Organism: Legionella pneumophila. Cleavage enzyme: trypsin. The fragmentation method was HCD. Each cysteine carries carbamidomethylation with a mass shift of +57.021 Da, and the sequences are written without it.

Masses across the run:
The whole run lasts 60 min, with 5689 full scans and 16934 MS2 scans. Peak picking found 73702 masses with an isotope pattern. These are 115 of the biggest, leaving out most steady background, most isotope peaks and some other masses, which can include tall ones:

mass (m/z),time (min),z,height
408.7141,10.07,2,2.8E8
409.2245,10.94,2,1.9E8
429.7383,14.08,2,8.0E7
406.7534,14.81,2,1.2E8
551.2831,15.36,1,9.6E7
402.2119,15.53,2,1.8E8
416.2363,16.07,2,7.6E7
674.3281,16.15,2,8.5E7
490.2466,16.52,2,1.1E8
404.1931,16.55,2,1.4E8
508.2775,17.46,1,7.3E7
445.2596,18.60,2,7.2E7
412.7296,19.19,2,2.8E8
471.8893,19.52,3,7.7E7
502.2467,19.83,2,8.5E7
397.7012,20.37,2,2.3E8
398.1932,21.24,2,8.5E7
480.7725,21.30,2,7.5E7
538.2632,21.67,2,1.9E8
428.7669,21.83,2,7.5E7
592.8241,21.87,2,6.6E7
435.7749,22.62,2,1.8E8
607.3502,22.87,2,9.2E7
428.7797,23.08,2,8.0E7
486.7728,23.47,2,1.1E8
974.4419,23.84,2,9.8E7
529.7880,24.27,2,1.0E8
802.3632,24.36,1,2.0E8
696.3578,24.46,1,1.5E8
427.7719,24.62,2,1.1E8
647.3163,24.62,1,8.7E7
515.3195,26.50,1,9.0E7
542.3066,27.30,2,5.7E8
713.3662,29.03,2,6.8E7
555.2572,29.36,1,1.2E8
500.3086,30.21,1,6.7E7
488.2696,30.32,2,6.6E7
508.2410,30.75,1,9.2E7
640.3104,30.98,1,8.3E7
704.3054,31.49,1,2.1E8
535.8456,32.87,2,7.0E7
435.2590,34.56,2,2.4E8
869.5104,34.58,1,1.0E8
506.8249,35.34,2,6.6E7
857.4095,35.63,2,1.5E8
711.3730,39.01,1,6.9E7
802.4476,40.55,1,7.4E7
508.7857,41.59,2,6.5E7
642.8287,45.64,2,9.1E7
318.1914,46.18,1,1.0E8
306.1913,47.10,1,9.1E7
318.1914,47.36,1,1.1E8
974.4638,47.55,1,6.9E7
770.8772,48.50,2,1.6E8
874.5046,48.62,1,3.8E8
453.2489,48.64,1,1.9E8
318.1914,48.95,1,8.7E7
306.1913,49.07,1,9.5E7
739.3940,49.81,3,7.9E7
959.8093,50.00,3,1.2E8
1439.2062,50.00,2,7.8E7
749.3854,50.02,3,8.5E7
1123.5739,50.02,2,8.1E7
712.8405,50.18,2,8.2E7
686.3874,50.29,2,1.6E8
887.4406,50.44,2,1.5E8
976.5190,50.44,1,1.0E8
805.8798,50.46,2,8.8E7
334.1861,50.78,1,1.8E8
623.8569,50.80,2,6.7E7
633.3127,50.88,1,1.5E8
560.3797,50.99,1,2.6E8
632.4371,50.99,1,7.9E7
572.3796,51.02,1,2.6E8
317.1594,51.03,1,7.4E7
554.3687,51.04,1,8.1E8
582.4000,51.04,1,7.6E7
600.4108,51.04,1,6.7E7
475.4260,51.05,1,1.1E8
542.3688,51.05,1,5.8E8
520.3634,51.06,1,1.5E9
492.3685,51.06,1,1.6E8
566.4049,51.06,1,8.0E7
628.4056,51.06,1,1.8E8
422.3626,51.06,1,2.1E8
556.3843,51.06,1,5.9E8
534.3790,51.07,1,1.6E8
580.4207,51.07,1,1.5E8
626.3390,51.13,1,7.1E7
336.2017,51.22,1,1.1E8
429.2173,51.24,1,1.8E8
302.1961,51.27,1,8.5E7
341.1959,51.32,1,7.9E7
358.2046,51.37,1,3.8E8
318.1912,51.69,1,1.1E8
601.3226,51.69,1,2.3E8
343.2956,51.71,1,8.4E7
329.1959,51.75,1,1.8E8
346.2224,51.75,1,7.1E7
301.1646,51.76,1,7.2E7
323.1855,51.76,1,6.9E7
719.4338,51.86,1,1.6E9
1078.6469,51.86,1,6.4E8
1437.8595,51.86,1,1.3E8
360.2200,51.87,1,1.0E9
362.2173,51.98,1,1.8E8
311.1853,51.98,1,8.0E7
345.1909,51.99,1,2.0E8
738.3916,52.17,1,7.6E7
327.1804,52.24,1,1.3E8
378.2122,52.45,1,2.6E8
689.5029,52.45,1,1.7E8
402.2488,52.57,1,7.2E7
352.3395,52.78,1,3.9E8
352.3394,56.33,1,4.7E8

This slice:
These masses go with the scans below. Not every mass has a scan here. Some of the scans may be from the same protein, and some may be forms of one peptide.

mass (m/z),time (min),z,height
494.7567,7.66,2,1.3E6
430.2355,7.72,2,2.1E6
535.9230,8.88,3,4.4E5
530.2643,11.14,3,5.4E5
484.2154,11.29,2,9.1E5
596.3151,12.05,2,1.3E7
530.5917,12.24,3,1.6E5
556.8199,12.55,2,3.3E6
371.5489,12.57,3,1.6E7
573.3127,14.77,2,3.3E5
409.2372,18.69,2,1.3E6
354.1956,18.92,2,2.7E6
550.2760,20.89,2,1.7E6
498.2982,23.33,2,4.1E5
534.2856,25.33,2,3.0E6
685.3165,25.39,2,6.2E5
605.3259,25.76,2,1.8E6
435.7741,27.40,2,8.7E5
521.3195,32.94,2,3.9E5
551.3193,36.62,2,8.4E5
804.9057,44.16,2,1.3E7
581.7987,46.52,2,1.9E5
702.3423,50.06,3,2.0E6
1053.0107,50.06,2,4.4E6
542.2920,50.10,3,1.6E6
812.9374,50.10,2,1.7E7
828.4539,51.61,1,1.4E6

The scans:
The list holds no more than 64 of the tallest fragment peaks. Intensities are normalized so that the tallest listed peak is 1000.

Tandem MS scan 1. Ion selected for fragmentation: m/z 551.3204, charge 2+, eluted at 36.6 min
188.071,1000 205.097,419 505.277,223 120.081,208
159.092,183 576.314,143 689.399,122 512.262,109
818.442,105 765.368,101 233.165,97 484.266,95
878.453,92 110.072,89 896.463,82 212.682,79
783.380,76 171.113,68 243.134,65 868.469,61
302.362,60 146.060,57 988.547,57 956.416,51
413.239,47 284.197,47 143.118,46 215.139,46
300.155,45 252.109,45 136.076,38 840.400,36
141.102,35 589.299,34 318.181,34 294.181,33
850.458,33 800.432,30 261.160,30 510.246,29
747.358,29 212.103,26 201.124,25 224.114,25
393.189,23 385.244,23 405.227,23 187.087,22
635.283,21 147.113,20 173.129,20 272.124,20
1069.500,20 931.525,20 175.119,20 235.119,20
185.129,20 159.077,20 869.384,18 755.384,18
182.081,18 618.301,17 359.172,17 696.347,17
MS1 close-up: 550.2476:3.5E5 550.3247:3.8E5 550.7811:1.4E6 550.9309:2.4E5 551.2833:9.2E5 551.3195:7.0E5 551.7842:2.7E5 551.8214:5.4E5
Peptide call: LGLEIAPNFK [very high, 99%]
From: Stringent starvation protein A (sspA, Q5ZS17)
Peak labels:
* 147.11 = y1 +K
* 294.18 = y2 +F
* 505.28 = y4 +PN
* 576.31 = y5 +A
* 689.40 = y6 +I
* 818.44 = y7 +E
* 931.53 = y8 +L
* 988.55 = y9 +G
* 171.11 = b2 +LG
* 284.20 = b3 +L
* 413.24 = b4 +E
* 800.43 = y7-H2O
* 143.12 = a2
* 385.24 = a4
* 300.16 = GLE internal
* 359.17 = PNF internal
* 120.08 = Imm-F

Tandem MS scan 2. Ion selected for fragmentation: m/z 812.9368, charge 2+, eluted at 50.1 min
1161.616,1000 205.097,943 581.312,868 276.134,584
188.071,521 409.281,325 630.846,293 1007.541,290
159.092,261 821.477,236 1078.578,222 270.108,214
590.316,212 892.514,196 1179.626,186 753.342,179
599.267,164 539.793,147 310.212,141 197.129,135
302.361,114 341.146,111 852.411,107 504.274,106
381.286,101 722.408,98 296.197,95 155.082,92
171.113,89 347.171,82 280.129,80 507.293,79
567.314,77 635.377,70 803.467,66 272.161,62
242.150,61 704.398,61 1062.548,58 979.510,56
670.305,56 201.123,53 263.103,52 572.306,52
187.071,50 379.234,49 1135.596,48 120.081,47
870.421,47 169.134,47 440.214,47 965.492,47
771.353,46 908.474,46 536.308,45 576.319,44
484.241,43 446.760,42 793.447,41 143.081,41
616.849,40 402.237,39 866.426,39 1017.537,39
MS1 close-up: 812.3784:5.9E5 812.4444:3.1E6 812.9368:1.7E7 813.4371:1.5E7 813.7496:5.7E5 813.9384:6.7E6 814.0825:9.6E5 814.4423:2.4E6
Peptide call: VPVLPESVADATVAAW [very high, 98%]
From: Dihydrolipoyllysine-residue succinyltransferase component of 2-oxoglutarate dehydrogenase complex (sucB, Q5ZY40)
Peak labels:
* 205.10 = y1 +W
* 276.13 = y2 +A
* 347.17 = y3 +A
* 197.13 = b2 +VP
* 296.20 = b3 +V
* 409.28 = b4 +L
* 635.38 = b6 +PE
* 722.41 = b7 +S
* 821.48 = b8 +V
* 892.51 = b9 +A
* 1007.54 = b10 +D
* 1078.58 = b11 +A
* 1179.63 = b12 +T
* 704.40 = b7-H2O
* 803.47 = b8-H2O
* 1161.62 = b12-H2O
* 169.13 = a2
* 381.29 = a4
* 143.08 = AA internal
* 171.11 = VA internal
* 187.07 = AD internal
* 201.12 = TV internal
* 242.15 = VAA internal
* 272.16 = ATV internal
* 310.21 = PVL internal
* 484.24 = PESVA internal
* 536.31 = PVLPE internal
* 599.27 = PESVAD internal
* 159.09 = Imm-W

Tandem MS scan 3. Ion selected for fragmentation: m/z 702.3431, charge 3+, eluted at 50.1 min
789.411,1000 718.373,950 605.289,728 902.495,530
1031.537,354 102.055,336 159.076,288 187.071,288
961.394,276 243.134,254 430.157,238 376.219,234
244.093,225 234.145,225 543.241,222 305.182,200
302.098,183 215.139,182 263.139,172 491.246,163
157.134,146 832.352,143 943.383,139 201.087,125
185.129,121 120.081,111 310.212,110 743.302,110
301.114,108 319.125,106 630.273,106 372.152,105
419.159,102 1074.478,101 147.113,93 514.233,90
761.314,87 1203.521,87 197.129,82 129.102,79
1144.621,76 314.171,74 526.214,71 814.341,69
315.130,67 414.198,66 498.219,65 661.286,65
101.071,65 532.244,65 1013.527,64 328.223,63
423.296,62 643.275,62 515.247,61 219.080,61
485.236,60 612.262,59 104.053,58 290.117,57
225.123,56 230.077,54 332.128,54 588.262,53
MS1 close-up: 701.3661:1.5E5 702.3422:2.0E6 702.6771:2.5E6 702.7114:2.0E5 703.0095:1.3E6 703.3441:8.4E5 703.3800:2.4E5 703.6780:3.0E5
Peptide call: DADQLSMAEIELAINDAASK [very high, 99%]
From: Dihydrolipoyllysine-residue succinyltransferase component of 2-oxoglutarate dehydrogenase complex (sucB, Q5ZY40)
Peak labels:
* 147.11 = y1 +K
* 234.15 = y2 +S
* 305.18 = y3 +A
* 376.22 = y4 +A
* 491.25 = y5 +D
* 605.29 = y6 +N
* 718.37 = y7 +I
* 789.41 = y8 +A
* 902.50 = y9 +L
* 1031.54 = y10 +E
* 1144.62 = y11 +I
* 187.07 = b2 +DA
* 302.10 = b3 +D
* 430.16 = b4 +Q
* 543.24 = b5 +L
* 630.27 = b6 +S
* 761.31 = b7 +M
* 832.35 = b8 +A
* 961.39 = b9 +E
* 1074.48 = b10 +I
* 1203.52 = b11 +E
* 129.10 = y1-H2O
* 588.26 = y6-NH3
* 1013.53 = y10-H2O
* 526.21 = b5-NH3
* 612.26 = b6-H2O
* 743.30 = b7-H2O
* 814.34 = b8-H2O
* 943.38 = b9-H2O
* 159.08 = a2
* 515.25 = a5
* 157.13 = LA-CO internal
* 185.13 = LA internal
* 201.09 = AE internal
* 215.14 = EI-CO internal
* 219.08 = SM internal
* 225.12 = EI-H2O internal
* 230.08 = ND internal
* 243.13 = EI internal
* 244.09 = DQ internal
* 290.12 = SMA internal
* 301.11 = NDA internal
* 314.17 = AEI internal
* 315.13 = ADQ internal
* 332.13 = MAE internal
* 372.15 = NDAA internal
* 414.20 = AIND internal
* 419.16 = SMAE internal
* 101.07 = Imm-Q
* 102.06 = Imm-E
* 104.05 = Imm-M

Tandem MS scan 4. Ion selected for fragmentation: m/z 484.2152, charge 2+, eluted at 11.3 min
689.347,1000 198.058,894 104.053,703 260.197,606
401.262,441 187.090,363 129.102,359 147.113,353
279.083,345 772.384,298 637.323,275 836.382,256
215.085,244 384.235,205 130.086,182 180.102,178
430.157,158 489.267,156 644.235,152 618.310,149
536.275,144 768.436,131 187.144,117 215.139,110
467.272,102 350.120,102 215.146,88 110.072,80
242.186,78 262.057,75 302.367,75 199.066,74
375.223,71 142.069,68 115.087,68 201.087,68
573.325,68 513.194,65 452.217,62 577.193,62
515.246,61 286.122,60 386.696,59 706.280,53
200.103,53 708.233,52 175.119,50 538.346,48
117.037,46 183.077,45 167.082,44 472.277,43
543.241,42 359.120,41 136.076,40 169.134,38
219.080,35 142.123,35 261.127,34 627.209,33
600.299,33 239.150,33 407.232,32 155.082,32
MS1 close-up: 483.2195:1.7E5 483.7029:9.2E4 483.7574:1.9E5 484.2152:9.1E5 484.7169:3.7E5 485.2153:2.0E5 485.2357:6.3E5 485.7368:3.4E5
Peptide call: MM(+15.99)AENDLK [high, 95%]
From: Dihydrolipoyllysine-residue succinyltransferase component of 2-oxoglutarate dehydrogenase complex (sucB, Q5ZY40)
Peak labels:
* 147.11 = y1 +K
* 260.20 = y2 +L
* 375.22 = y3 +D
* 489.27 = y4 +N
* 618.31 = y5 +E
* 689.35 = y6 +A
* 836.38 = y7 +M(+15.99)
* 279.08 = b2 +MM(+15.99)
* 350.12 = b3 +A
* 708.23 = b6 +END
* 129.10 = y1-H2O
* 130.09 = y1-NH3
* 242.19 = y2-H2O
* 600.30 = y5-H2O
* 772.38 = y7-CH4SO
* 215.09 = b2-CH4SO
* 286.12 = b3-CH4SO
* 644.24 = b6-CH4SO
* 452.22 = precursor-CH4SO(2+)
* 359.12 = END internal
* 430.16 = AEND internal
* 104.05 = Imm-M

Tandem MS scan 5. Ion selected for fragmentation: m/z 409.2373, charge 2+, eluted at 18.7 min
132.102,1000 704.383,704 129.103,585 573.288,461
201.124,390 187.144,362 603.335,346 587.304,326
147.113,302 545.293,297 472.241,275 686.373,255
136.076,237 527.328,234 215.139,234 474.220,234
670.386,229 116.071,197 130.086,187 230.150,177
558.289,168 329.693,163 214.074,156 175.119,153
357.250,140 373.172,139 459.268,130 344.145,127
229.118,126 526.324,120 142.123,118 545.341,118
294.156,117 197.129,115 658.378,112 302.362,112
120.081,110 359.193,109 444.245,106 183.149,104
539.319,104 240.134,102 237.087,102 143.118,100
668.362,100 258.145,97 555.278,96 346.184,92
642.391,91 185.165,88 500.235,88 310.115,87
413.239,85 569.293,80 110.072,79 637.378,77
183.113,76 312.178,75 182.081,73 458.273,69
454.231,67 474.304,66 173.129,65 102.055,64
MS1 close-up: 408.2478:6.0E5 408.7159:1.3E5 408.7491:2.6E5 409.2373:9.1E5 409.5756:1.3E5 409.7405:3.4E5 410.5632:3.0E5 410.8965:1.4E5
Peptide call: ITKEDVL [high, 90%]
From: Dihydrolipoyllysine-residue succinyltransferase component of 2-oxoglutarate dehydrogenase complex (sucB, Q5ZY40)
Peak labels:
* 132.10 = y1 +L
* 603.34 = y5
* 704.38 = y6 +T
* 215.14 = b2 +IT
* 587.30 = b5 +KED
* 294.16 = b5(2+)
* 686.37 = b6 +V
* 197.13 = b2-H2O
* 569.29 = b5-H2O
* 668.36 = b6-H2O
* 187.14 = a2
* 658.38 = a6
* 344.15 = EDV internal
* 359.19 = TKE internal
* 373.17 = KED internal
* 472.24 = KEDV internal
* 474.22 = TKED internal
* 102.06 = Imm-E

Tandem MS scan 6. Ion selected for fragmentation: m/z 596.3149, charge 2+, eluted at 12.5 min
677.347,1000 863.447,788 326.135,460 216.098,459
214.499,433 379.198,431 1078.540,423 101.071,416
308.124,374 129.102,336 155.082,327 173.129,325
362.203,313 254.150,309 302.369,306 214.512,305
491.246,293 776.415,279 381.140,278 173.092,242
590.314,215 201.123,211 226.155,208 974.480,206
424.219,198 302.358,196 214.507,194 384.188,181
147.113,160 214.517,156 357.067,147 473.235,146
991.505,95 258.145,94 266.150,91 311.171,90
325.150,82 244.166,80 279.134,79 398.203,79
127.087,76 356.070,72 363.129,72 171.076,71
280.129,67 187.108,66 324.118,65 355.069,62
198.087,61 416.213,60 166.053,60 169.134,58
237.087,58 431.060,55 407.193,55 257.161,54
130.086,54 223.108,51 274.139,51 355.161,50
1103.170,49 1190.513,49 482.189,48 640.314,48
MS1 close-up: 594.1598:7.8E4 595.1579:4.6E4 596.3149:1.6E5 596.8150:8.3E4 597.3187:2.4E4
Peptide call: ISQSVSVESQK [very high, 99%]
From: Dihydrolipoyllysine-residue succinyltransferase component of 2-oxoglutarate dehydrogenase complex (sucB, Q5ZY40)
Peak labels:
* 147.11 = y1 +K
* 362.20 = y3 +SQ
* 491.25 = y4 +E
* 590.31 = y5 +V
* 677.35 = y6 +S
* 776.42 = y7 +V
* 863.45 = y8 +S
* 991.51 = y9 +Q
* 1078.54 = y10 +S
* 201.12 = b2 +IS
* 416.21 = b4 +QS
* 129.10 = y1-H2O
* 130.09 = y1-NH3
* 257.16 = y2-H2O
* 258.15 = y2-NH3
* 473.24 = y4-H2O
* 974.48 = y9-NH3
* 311.17 = b3-H2O
* 398.20 = b4-H2O
* 173.13 = a2
* 274.14 = SVS internal
* 101.07 = Imm-Q

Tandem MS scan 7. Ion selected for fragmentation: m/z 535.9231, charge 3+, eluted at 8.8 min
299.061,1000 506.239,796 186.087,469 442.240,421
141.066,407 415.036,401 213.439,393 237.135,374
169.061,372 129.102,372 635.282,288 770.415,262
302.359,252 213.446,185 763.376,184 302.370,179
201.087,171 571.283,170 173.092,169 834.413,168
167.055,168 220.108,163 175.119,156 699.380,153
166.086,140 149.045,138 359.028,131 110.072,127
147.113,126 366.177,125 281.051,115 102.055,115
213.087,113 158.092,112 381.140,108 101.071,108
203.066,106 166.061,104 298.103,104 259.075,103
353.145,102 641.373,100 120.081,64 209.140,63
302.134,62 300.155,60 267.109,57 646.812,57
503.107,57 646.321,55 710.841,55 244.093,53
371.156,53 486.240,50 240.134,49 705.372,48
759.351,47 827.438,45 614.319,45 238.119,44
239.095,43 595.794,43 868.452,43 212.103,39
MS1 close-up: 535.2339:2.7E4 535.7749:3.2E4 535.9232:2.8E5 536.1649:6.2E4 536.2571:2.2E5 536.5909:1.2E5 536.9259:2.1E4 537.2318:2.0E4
Peptide call: ANQ(+0.98)TAEVQKEPSM(+15.99)R [high, 95%]
From: Dihydrolipoyllysine-residue succinyltransferase component of 2-oxoglutarate dehydrogenase complex (sucB, Q5ZY40)
Peak labels:
* 175.12 = y1 +R
* 506.24 = y4 +PSM(+15.99)
* 635.28 = y5 +E
* 763.38 = y6 +K
* 595.79 = y10(2+)
* 646.32 = y11(2+) +T
* 710.84 = y12(2+) +Q(+0.98)
* 186.09 = b2 +AN
* 486.24 = b9(2+)
* 442.24 = y4-CH4SO
* 571.28 = y5-CH4SO
* 699.38 = y6-CH4SO
* 827.44 = y7-CH4SO
* 614.32 = y11-CH4SO(2+)
* 759.35 = y13-NH3(2+)
* 169.06 = b2-NH3
* 298.10 = b3-NH3
* 158.09 = a2
* 300.16 = AEV internal
* 302.13 = Q(+0.98)TA internal
* 101.07 = Imm-Q
* 102.06 = Imm-E

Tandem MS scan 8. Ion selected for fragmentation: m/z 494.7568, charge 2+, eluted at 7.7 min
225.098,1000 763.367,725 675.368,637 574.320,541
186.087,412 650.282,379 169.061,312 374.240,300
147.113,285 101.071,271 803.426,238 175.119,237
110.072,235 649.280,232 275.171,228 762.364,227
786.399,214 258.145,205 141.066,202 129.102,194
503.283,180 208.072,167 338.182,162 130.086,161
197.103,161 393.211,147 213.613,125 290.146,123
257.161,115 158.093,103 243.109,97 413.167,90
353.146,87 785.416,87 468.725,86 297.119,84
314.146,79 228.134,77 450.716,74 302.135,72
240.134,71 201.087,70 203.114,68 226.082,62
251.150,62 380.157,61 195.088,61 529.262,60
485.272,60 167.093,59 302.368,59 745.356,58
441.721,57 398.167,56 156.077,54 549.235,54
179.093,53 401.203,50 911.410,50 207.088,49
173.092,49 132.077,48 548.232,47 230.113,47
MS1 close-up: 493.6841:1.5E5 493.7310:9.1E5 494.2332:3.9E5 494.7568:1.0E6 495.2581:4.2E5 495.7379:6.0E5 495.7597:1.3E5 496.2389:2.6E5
Peptide call: ANQTAEVQK [very high, 99%]
From: Dihydrolipoyllysine-residue succinyltransferase component of 2-oxoglutarate dehydrogenase complex (sucB, Q5ZY40)
Peak labels:
* 147.11 = y1 +K
* 275.17 = y2 +Q
* 374.24 = y3 +V
* 503.28 = y4 +E
* 574.32 = y5 +A
* 675.37 = y6 +T
* 803.43 = y7 +Q
* 186.09 = b2 +AN
* 314.15 = b3 +Q
* 129.10 = y1-H2O
* 130.09 = y1-NH3
* 257.16 = y2-H2O
* 258.15 = y2-NH3
* 485.27 = y4-H2O
* 785.42 = y7-H2O
* 786.40 = y7-NH3
* 393.21 = y7-H2O(2+)
* 169.06 = b2-NH3
* 297.12 = b3-NH3
* 398.17 = b4-NH3
* 158.09 = a2
* 173.09 = TA internal
* 201.09 = AE internal
* 228.13 = VQ internal
* 230.11 = QT internal
* 243.11 = NQ internal
* 302.14 = TAE internal
* 401.20 = TAEV internal
* 101.07 = Imm-Q

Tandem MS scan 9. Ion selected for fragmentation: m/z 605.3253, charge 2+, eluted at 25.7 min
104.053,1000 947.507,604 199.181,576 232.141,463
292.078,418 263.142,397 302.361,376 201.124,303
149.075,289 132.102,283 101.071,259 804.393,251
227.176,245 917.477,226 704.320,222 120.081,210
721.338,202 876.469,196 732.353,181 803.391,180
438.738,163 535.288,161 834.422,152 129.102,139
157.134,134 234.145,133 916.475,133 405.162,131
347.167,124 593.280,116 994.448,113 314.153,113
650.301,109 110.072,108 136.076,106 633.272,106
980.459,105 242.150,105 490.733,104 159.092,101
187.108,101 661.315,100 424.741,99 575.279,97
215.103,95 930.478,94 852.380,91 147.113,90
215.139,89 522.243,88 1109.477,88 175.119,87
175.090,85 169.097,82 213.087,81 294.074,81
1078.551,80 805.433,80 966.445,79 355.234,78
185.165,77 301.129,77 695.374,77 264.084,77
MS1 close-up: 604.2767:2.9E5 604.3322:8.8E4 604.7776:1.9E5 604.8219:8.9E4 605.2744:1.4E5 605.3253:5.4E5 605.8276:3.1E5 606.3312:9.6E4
Peptide call: LLQAQHNAAML [very high, 99%]
From: Dihydrolipoyllysine-residue succinyltransferase component of 2-oxoglutarate dehydrogenase complex (sucB, Q5ZY40)
Peak labels:
* 132.10 = y1 +L
* 263.14 = y2 +M
* 227.18 = b2 +LL
* 355.23 = b3 +Q
* 805.43 = b7
* 876.47 = b8 +A
* 438.74 = b8(2+)
* 947.51 = b9 +A
* 1078.55 = b10 +M
* 966.45 = y9-NH3
* 930.48 = b9-NH3
* 199.18 = a2
* 101.07 = Imm-Q
* 104.05 = Imm-M
* 110.07 = Imm-H

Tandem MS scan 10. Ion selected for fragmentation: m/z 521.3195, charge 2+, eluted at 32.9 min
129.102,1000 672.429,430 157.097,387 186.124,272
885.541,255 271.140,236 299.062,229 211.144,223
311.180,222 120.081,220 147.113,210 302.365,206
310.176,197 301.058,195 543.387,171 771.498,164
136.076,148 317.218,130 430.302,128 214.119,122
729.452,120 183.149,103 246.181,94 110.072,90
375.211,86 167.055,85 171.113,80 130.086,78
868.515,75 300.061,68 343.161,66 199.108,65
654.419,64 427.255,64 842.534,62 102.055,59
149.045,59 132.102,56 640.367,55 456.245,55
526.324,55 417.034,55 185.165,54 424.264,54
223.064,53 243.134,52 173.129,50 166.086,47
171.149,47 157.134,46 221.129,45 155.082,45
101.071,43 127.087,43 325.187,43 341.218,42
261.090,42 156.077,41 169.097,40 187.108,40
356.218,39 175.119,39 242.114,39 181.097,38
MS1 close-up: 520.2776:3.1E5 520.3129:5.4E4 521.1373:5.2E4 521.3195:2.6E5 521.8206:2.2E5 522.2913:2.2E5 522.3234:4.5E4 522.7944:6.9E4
Peptide call: GVNVEILAVK [very high, 99%]
From: Stringent starvation protein A (sspA, Q5ZS17)
Peak labels:
* 147.11 = y1 +K
* 246.18 = y2 +V
* 317.22 = y3 +A
* 430.30 = y4 +L
* 543.39 = y5 +I
* 672.43 = y6 +E
* 771.50 = y7 +V
* 885.54 = y8 +N
* 157.10 = b2 +GV
* 271.14 = b3 +N
* 130.09 = y1-NH3
* 654.42 = y6-H2O
* 868.52 = y8-NH3
* 129.10 = a2
* 171.11 = AV internal
* 186.12 = VN-CO internal
* 214.12 = VN internal
* 243.13 = EI internal
* 343.16 = NVE internal
* 356.22 = EIL internal
* 427.26 = EILA internal
* 456.25 = NVEI internal
* 102.06 = Imm-E

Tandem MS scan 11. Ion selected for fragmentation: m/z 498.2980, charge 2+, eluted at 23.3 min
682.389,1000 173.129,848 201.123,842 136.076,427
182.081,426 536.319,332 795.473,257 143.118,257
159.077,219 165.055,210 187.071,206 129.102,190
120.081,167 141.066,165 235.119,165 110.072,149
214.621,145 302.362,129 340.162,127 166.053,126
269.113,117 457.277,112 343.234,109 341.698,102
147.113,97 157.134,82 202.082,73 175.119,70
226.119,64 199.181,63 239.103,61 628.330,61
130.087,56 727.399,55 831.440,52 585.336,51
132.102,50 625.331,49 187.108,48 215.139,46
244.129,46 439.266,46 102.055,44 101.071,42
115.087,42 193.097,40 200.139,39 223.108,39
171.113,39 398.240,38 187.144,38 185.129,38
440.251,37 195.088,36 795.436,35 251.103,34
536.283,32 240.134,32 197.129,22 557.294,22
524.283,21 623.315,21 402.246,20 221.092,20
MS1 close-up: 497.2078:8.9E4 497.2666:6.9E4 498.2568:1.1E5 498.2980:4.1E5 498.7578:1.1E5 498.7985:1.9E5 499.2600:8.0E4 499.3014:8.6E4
Peptide call: SIIPQNPVK [very high, 99%]
From: peptidoglycan glycosyltransferase (pbpC, A0AAN5PF18)
Peak labels:
* 147.11 = y1 +K
* 343.23 = y3 +PV
* 457.28 = y4 +N
* 585.34 = y5 +Q
* 682.39 = y6 +P
* 341.70 = y6(2+)
* 795.47 = y7 +I
* 398.24 = y7(2+)
* 201.12 = b2 +SI
* 129.10 = y1-H2O
* 130.09 = y1-NH3
* 439.27 = y4-H2O
* 440.25 = y4-NH3
* 173.13 = a2
* 197.13 = PV internal
* 226.12 = PQ internal
* 340.16 = PQN internal
* 536.28 = PQNPV internal
* 101.07 = Imm-Q

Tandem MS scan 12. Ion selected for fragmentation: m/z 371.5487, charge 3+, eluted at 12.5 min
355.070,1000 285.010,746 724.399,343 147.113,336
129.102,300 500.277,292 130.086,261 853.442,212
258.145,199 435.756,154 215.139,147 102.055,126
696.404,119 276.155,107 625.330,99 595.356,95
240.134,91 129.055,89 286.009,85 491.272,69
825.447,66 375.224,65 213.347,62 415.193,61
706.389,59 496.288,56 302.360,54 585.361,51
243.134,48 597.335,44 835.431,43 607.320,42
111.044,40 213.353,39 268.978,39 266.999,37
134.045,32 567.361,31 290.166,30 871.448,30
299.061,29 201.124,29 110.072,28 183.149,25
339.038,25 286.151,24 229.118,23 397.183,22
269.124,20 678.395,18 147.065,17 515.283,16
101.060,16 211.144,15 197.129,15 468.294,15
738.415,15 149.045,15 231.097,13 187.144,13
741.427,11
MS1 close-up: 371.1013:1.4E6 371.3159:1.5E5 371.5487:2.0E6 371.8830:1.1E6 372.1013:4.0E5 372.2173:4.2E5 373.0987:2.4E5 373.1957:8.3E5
Peptide call: IEERPIVEK [very high, 99%]
From: Dihydrolipoyllysine-residue succinyltransferase component of 2-oxoglutarate dehydrogenase complex (sucB, Q5ZY40)
Peak labels:
* 147.11 = y1 +K
* 276.16 = y2 +E
* 375.22 = y3 +V
* 585.36 = y5 +PI
* 435.76 = y7(2+) +ER
* 500.28 = y8(2+) +E
* 243.13 = b2 +IE
* 625.33 = b5 +ERP
* 738.42 = b6 +I
* 129.10 = y1-H2O
* 130.09 = y1-NH3
* 258.15 = y2-H2O
* 491.27 = y8-H2O(2+)
* 607.32 = b5-H2O
* 215.14 = a2
* 597.34 = a5
* 397.18 = EER-H2O internal
* 415.19 = EER internal
* 496.29 = ERPI internal
* 102.06 = Imm-E

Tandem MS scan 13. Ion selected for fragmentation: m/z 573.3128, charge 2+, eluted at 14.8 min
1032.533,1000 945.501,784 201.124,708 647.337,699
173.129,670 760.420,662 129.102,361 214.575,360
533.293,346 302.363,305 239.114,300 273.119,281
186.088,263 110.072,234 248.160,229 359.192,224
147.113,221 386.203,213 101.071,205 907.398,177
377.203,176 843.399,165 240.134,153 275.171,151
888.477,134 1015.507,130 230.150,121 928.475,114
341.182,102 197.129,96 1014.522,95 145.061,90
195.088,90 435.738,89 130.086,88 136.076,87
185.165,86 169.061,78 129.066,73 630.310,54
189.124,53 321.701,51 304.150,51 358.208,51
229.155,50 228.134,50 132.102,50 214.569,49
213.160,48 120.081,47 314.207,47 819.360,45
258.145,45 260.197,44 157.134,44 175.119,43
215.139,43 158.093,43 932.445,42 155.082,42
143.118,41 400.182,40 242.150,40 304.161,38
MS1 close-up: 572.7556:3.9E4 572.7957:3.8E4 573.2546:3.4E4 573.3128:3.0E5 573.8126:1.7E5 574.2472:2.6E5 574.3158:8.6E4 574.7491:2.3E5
Peptide call: ISGQINGVETK [very high, 99%]
From: peptidoglycan glycosyltransferase (pbpC, A0AAN5PF18)
Peak labels:
* 147.11 = y1 +K
* 248.16 = y2 +T
* 377.20 = y3 +E
* 533.29 = y5 +GV
* 647.34 = y6 +N
* 760.42 = y7 +I
* 888.48 = y8 +Q
* 945.50 = y9 +G
* 1032.53 = y10 +S
* 201.12 = b2 +IS
* 258.15 = b3 +G
* 386.20 = b4 +Q
* 129.10 = y1-H2O
* 130.09 = y1-NH3
* 359.19 = y3-H2O
* 630.31 = y6-NH3
* 435.74 = y8-H2O(2+)
* 928.48 = y9-NH3
* 1014.52 = y10-H2O
* 1015.51 = y10-NH3
* 240.13 = b3-H2O
* 173.13 = a2
* 230.15 = a3
* 358.21 = a4
* 145.06 = SG internal
* 158.09 = GQ-CO internal
* 186.09 = GQ internal
* 228.13 = IN internal
* 242.15 = QI internal
* 273.12 = SGQ internal
* 400.18 = NGVE internal
* 101.07 = Imm-Q

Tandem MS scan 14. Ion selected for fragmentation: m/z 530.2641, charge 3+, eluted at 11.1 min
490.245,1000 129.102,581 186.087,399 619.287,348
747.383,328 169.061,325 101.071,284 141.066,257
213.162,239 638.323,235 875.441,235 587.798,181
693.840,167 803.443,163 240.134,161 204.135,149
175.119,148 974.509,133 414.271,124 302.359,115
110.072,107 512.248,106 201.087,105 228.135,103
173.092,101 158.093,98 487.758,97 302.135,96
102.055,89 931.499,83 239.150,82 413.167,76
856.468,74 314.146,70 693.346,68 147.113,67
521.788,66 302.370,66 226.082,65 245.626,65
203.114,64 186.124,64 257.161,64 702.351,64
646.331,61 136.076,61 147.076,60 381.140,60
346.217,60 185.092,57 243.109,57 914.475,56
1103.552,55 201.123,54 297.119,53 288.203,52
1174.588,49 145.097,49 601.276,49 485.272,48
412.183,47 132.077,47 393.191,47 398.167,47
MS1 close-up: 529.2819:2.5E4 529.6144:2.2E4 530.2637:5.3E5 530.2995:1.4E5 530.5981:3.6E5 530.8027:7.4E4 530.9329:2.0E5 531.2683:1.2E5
Against scan 8, the neutral mass is about 600.27 Da heavier. Recurring here: scan 8's b2 and b3. Moved by the same mass: that scan's y1 to 747.38 (y6 here), y2 to 875.44 (y7 here), y3 to 974.51 (y8 here), y4 to 1103.55 (y9 here), y5 to 1174.59 (y10 here).
Peptide call: ANQTAEVQKEPSMR [very high, 99%]
From: Dihydrolipoyllysine-residue succinyltransferase component of 2-oxoglutarate dehydrogenase complex (sucB, Q5ZY40)
Peak labels:
* 175.12 = y1 +R
* 393.19 = y3 +SM
* 490.25 = y4 +P
* 245.63 = y4(2+)
* 619.29 = y5 +E
* 747.38 = y6 +K
* 875.44 = y7 +Q
* 974.51 = y8 +V
* 487.76 = y8(2+)
* 1103.55 = y9 +E
* 1174.59 = y10 +A
* 587.80 = y10(2+)
* 638.32 = y11(2+) +T
* 702.35 = y12(2+) +Q
* 186.09 = b2 +AN
* 314.15 = b3 +Q
* 601.28 = y5-H2O
* 693.35 = y12-H2O(2+)
* 693.84 = y12-NH3(2+)
* 169.06 = b2-NH3
* 297.12 = b3-NH3
* 398.17 = b4-NH3
* 158.09 = a2
* 145.10 = TA-CO internal
* 173.09 = TA internal
* 185.09 = PS internal
* 201.09 = AE internal
* 228.14 = VQ internal
* 243.11 = NQ internal
* 257.16 = QK internal
* 302.14 = TAE internal
* 485.27 = EVQK internal
* 101.07 = Imm-Q
* 102.06 = Imm-E

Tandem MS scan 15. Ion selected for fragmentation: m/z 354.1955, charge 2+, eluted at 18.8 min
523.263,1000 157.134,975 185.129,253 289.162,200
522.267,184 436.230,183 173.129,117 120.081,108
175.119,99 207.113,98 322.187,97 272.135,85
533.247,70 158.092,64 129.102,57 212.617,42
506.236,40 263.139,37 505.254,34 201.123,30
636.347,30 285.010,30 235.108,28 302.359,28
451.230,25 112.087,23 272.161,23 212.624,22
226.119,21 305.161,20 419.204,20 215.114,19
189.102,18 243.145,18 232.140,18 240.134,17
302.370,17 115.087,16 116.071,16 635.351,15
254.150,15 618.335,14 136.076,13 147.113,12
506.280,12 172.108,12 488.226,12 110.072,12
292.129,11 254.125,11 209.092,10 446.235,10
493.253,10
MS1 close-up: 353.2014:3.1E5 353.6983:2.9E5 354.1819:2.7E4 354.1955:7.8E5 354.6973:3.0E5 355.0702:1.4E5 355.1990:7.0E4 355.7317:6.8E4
Peptide call: ALSFGGR [very high, 99%]
From: Dihydrolipoyllysine-residue succinyltransferase component of 2-oxoglutarate dehydrogenase complex (sucB, Q5ZY40)
Peak labels:
* 175.12 = y1 +R
* 232.14 = y2 +G
* 289.16 = y3 +G
* 436.23 = y4 +F
* 523.26 = y5 +S
* 636.35 = y6 +L
* 185.13 = b2 +AL
* 272.16 = b3 +S
* 158.09 = y1-NH3
* 215.11 = y2-NH3
* 272.14 = y3-NH3
* 419.20 = y4-NH3
* 505.25 = y5-H2O
* 506.24 = y5-NH3
* 618.34 = y6-H2O
* 254.15 = b3-H2O
* 157.13 = a2
* 173.13 = LS-CO internal
* 201.12 = LS internal
* 207.11 = SF-CO internal
* 235.11 = SF internal
* 292.13 = SFG internal
* 112.09 = Imm-R-NH3
* 120.08 = Imm-F

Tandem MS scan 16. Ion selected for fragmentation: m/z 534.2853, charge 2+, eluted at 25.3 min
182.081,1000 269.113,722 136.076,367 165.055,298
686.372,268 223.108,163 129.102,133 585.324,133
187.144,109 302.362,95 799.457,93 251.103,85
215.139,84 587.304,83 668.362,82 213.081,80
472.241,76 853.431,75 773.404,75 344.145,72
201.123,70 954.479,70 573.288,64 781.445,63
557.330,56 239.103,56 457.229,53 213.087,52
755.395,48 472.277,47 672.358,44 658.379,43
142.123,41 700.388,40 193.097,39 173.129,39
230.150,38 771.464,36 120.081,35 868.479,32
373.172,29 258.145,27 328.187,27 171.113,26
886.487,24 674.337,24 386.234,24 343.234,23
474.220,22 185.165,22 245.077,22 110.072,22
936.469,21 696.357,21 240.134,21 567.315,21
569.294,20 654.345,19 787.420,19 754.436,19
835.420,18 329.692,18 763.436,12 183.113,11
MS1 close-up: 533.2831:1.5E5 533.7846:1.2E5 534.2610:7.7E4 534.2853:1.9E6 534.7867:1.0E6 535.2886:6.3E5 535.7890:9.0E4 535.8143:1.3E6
Against scan 5, the neutral mass is about 250.10 Da heavier. Shared peaks include that scan's b2, b5 and b6. Moved by the same mass: that scan's y5 to 853.43 (y7 here), y6 to 954.48 (y8 here).
Peptide call: ITKEDVLSY [very high, 99%]
From: Dihydrolipoyllysine-residue succinyltransferase component of 2-oxoglutarate dehydrogenase complex (sucB, Q5ZY40)
Peak labels:
* 182.08 = y1 +Y
* 269.11 = y2 +S
* 853.43 = y7
* 954.48 = y8 +T
* 215.14 = b2 +IT
* 343.23 = b3 +K
* 472.28 = b4 +E
* 587.30 = b5 +D
* 686.37 = b6 +V
* 799.46 = b7 +L
* 886.49 = b8 +S
* 251.10 = y2-H2O
* 835.42 = y7-H2O
* 936.47 = y8-H2O
* 569.29 = b5-H2O
* 668.36 = b6-H2O
* 781.45 = b7-H2O
* 868.48 = b8-H2O
* 187.14 = a2
* 658.38 = a6
* 771.46 = a7
* 173.13 = LS-CO internal
* 183.11 = LS-H2O internal
* 201.12 = LS internal
* 230.15 = TK internal
* 240.13 = KE-H2O internal
* 245.08 = ED internal
* 258.15 = KE internal
* 328.19 = DVL internal
* 344.15 = EDV internal
* 373.17 = KED internal
* 457.23 = EDVL internal
* 472.24 = KEDV internal
* 474.22 = TKED internal
* 136.08 = Imm-Y

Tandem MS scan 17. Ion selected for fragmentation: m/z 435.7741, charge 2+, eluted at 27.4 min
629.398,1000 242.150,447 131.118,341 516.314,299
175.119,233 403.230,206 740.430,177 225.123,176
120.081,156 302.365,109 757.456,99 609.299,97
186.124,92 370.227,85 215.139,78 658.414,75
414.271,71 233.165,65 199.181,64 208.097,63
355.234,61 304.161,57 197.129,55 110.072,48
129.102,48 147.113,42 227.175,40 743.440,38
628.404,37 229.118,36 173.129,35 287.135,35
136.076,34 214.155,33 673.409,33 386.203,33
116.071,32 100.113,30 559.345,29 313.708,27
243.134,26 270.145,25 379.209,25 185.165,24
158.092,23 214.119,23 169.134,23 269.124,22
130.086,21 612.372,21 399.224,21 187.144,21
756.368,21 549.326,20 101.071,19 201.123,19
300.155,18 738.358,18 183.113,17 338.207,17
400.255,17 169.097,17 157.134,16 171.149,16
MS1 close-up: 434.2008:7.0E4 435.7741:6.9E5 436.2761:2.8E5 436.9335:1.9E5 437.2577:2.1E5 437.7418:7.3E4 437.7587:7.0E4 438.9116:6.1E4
Peptide call: LQLIVER [very high, 98%]
From: peptidoglycan glycosyltransferase (pbpC, A0AAN5PF18)
Peak labels:
* 175.12 = y1 +R
* 304.16 = y2 +E
* 403.23 = y3 +V
* 516.31 = y4 +I
* 629.40 = y5 +L
* 757.46 = y6 +Q
* 242.15 = b2 +LQ
* 355.23 = b3 +L
* 158.09 = y1-NH3
* 287.14 = y2-NH3
* 386.20 = y3-NH3
* 612.37 = y5-NH3
* 740.43 = y6-NH3
* 370.23 = y6-H2O(2+)
* 225.12 = b2-NH3
* 338.21 = b3-NH3
* 214.16 = a2
* 199.18 = LI-CO internal
* 201.12 = VE-CO internal
* 227.18 = LI internal
* 229.12 = VE internal
* 101.07 = Imm-Q

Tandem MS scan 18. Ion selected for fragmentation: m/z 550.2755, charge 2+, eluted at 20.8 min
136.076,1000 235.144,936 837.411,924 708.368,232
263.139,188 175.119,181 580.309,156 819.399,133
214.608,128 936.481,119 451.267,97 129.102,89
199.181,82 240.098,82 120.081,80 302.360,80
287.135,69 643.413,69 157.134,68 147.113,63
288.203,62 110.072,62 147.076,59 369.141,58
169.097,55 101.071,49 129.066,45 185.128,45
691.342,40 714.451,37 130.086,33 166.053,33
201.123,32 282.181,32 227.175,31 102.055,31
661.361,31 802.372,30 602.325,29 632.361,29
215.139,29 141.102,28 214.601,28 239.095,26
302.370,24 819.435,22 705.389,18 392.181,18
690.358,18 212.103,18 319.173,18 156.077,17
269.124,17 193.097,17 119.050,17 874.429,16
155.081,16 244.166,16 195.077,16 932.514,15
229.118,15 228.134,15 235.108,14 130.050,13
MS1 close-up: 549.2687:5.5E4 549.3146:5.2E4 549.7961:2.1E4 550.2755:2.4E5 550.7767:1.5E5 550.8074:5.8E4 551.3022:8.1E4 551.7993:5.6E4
Peptide call: not identified

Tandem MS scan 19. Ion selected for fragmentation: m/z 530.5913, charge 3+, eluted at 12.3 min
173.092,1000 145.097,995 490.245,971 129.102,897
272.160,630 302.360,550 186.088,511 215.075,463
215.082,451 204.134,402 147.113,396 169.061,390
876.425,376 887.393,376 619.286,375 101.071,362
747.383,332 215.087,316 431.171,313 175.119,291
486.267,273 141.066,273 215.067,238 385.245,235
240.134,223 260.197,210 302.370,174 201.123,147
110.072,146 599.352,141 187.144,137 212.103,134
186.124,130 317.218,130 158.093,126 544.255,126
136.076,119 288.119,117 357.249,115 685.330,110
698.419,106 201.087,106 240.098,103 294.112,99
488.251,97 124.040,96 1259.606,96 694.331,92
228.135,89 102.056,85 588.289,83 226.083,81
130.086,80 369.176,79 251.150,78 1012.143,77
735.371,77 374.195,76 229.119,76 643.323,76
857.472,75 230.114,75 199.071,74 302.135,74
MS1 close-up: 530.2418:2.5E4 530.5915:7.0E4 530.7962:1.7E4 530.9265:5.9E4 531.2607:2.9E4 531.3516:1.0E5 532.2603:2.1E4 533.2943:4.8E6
Relative to scan 14, this peptide measures about 0.98 Da heavier. The peaks in common include that scan's b2, y1, y4, y5 and y6. Moved by the same mass, divided by the ion's charge: that scan's y7 to 876.43, y8(2+) to 488.25, y10(2+) to 588.29.
Peptide call: ANQTAEVQ(+0.98)KEPSMR [very high, 99%]
From: Dihydrolipoyllysine-residue succinyltransferase component of 2-oxoglutarate dehydrogenase complex (sucB, Q5ZY40)
Peak labels:
* 175.12 = y1 +R
* 490.25 = y4 +PSM
* 619.29 = y5 +E
* 747.38 = y6 +K
* 374.20 = y6(2+)
* 876.43 = y7 +Q(+0.98)
* 488.25 = y8(2+) +V
* 588.29 = y10(2+) +AE
* 186.09 = b2 +AN
* 544.26 = y9-NH3(2+)
* 1259.61 = y11-NH3
* 694.33 = y12-NH3(2+)
* 169.06 = b2-NH3
* 158.09 = a2
* 302.14 = TAE internal
* 101.07 = Imm-Q
* 102.06 = Imm-E

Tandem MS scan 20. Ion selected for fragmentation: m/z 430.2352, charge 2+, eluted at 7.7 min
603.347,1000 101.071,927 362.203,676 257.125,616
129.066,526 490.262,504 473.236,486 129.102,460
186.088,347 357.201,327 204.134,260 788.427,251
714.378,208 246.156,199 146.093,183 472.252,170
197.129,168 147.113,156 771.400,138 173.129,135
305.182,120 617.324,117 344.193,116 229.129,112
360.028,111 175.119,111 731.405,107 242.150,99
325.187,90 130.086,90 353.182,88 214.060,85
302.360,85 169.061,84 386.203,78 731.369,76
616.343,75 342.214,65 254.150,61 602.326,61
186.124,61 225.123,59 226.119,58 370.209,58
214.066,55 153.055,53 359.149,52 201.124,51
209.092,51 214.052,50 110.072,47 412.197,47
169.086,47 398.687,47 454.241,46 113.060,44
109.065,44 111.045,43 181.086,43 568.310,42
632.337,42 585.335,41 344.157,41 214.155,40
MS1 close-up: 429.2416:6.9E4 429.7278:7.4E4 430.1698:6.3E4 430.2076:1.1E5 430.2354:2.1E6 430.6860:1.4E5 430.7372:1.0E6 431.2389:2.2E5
Peptide call: AGQIQGTGK [very high, 99%]
From: Dihydrolipoyllysine-residue succinyltransferase component of 2-oxoglutarate dehydrogenase complex (sucB, Q5ZY40)
Peak labels:
* 147.11 = y1 +K
* 204.13 = y2 +G
* 305.18 = y3 +T
* 362.20 = y4 +G
* 490.26 = y5 +Q
* 603.35 = y6 +I
* 731.41 = y7 +Q
* 788.43 = y8 +G
* 129.07 = b2 +AG
* 257.13 = b3 +Q
* 370.21 = b4 +I
* 129.10 = y1-H2O
* 130.09 = y1-NH3
* 186.12 = y2-H2O
* 344.19 = y4-H2O
* 472.25 = y5-H2O
* 473.24 = y5-NH3
* 585.34 = y6-H2O
* 714.38 = y7-NH3
* 357.20 = y7-H2O(2+)
* 771.40 = y8-NH3
* 386.20 = y8-NH3(2+)
* 353.18 = b4-NH3
* 101.07 = a2
* 229.13 = a3
* 342.21 = a4
* 186.09 = GQ internal
* 214.16 = QI-CO internal
* 242.15 = QI internal
* 344.16 = QGTG internal

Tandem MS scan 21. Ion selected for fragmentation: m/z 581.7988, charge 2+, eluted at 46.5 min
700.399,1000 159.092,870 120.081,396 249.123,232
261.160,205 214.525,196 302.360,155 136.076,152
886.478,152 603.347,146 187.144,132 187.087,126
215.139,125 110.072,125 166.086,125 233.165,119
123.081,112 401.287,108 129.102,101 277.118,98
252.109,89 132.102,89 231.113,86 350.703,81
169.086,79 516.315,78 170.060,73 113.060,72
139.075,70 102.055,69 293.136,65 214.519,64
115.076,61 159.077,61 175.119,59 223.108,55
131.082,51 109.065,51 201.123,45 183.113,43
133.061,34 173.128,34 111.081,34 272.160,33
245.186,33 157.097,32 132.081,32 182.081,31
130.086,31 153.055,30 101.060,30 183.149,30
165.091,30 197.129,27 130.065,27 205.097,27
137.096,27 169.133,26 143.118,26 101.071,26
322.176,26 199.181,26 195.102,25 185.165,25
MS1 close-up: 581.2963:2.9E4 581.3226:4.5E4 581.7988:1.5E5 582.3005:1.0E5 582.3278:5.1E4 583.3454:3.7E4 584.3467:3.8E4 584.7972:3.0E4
Peptide call: EFWPSDLLR [very high, 99%]
From: peptidoglycan glycosyltransferase (pbpC, A0AAN5PF18)
Peak labels:
* 175.12 = y1 +R
* 401.29 = y3 +LL
* 516.32 = y4 +D
* 603.35 = y5 +S
* 700.40 = y6 +P
* 350.70 = y6(2+)
* 886.48 = y7 +W
* 277.12 = b2 +EF
* 102.06 = a1
* 249.12 = a2
* 120.08 = Imm-F
* 159.09 = Imm-W

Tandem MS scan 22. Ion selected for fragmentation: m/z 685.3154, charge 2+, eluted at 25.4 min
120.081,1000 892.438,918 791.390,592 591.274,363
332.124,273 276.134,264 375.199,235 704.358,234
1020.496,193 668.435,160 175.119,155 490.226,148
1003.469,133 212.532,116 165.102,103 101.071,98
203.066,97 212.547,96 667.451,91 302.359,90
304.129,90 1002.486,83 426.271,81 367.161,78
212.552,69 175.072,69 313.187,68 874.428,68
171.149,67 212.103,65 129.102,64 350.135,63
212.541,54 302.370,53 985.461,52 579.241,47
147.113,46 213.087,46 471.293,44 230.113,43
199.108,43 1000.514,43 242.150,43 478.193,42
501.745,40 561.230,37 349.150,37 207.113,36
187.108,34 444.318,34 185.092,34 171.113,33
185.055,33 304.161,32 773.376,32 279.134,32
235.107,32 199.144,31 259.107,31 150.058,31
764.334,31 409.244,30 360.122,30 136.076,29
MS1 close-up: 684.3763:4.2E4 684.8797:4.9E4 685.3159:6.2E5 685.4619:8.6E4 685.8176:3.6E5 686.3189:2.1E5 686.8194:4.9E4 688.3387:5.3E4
Peptide call: DSFQTSLTDAER [very high, 99%]
From: Stringent starvation protein A (sspA, Q5ZS17)
Peak labels:
* 175.12 = y1 +R
* 304.16 = y2 +E
* 375.20 = y3 +A
* 490.23 = y4 +D
* 591.27 = y5 +T
* 704.36 = y6 +L
* 791.39 = y7 +S
* 892.44 = y8 +T
* 1020.50 = y9 +Q
* 203.07 = b2 +DS
* 350.14 = b3 +F
* 478.19 = b4 +Q
* 579.24 = b5 +T
* 773.38 = y7-H2O
* 874.43 = y8-H2O
* 1002.49 = y9-H2O
* 1003.47 = y9-NH3
* 501.75 = y9-H2O(2+)
* 185.06 = b2-H2O
* 332.12 = b3-H2O
* 561.23 = b5-H2O
* 175.07 = a2
* 207.11 = SF-CO internal
* 212.10 = QT-H2O internal
* 230.11 = QT internal
* 235.11 = SF internal
* 276.13 = FQ internal
* 101.07 = Imm-Q
* 120.08 = Imm-F

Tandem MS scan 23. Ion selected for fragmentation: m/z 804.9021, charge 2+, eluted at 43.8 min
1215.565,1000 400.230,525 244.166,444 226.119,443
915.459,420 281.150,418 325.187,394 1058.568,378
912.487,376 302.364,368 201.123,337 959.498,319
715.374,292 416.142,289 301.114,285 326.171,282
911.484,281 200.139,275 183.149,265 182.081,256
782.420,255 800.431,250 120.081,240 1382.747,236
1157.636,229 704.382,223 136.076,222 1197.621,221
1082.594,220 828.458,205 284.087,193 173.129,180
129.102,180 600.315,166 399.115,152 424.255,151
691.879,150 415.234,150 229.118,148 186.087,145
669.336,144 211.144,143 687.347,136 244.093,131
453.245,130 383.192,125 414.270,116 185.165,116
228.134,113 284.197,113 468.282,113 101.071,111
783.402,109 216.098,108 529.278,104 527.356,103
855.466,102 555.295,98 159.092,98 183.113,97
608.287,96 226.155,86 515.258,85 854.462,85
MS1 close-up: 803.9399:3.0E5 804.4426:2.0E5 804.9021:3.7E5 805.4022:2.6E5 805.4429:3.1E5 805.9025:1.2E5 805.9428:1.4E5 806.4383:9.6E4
Peptide call: FPAVNASIDGQDIVY [very high, 99%]
From: Dihydrolipoyllysine-residue succinyltransferase component of 2-oxoglutarate dehydrogenase complex (sucB, Q5ZY40)
Peak labels:
* 182.08 = y1 +Y
* 281.15 = y2 +V
* 415.23 = b4
* 529.28 = b5 +N
* 600.32 = b6 +A
* 687.35 = b7 +S
* 800.43 = b8 +I
* 915.46 = b9 +D
* 1215.57 = b12 +GQD
* 669.34 = b7-H2O
* 782.42 = b8-H2O
* 783.40 = b8-NH3
* 301.11 = DGQ internal
* 416.14 = DGQD internal
* 453.25 = PAVNA internal
* 101.07 = Imm-Q
* 120.08 = Imm-F
* 136.08 = Imm-Y

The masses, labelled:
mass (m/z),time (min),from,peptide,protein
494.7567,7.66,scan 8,ANQTAEVQK,sucB
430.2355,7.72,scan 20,AGQIQGTGK,sucB
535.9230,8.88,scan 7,ANQ(+0.98)TAEVQKEPSM(+15.99)R,sucB
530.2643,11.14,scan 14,ANQTAEVQKEPSMR,sucB
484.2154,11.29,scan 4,MM(+15.99)AENDLK,sucB
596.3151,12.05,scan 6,ISQSVSVESQK,sucB
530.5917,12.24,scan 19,ANQTAEVQ(+0.98)KEPSMR,sucB
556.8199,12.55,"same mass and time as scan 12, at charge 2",IEERPIVEK,sucB
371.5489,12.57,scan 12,IEERPIVEK,sucB
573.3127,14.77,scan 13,ISGQINGVETK,pbpC
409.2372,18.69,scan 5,ITKEDVL,sucB
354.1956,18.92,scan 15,ALSFGGR,sucB
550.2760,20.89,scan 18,unknown,-
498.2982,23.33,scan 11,SIIPQNPVK,pbpC
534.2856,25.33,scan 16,ITKEDVLSY,sucB
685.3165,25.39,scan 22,DSFQTSLTDAER,sspA
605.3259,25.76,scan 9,LLQAQHNAAML,sucB
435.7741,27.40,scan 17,LQLIVER,pbpC
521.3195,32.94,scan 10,GVNVEILAVK,sspA
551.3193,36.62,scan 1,LGLEIAPNFK,sspA
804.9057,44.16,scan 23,FPAVNASIDGQDIVY,sucB
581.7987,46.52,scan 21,EFWPSDLLR,pbpC
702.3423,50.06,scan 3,DADQLSMAEIELAINDAASK,sucB
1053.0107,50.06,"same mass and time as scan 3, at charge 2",DADQLSMAEIELAINDAASK,sucB
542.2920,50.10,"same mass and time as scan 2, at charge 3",VPVLPESVADATVAAW,sucB
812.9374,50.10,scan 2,VPVLPESVADATVAAW,sucB
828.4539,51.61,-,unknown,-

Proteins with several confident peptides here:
- Scans 1, 10 and 22: 3 peptides of Stringent starvation protein A (sspA, Q5ZS17). These scans cover residues 32-41, 168-177 and 190-201 of its 206 residues.
- Scans 2, 3, 4, 5, 6, 7, 8, 9, 12, 14, 15, 16, 19, 20 and 23: 13 peptides of Dihydrolipoyllysine-residue succinyltransferase component of 2-oxoglutarate dehydrogenase complex (sucB, Q5ZY40). These scans cover residues 7-22, 76-86, 122-138, 142-150, 158-178, 196-206, 253-267, 290-309 and 355-363 of its 409 residues.
- Scans 11, 13, 17 and 21: 4 peptides of peptidoglycan glycosyltransferase (pbpC, A0AAN5PF18). These scans cover residues 198-206, 281-287, 330-340 and 650-658 of its 772 residues.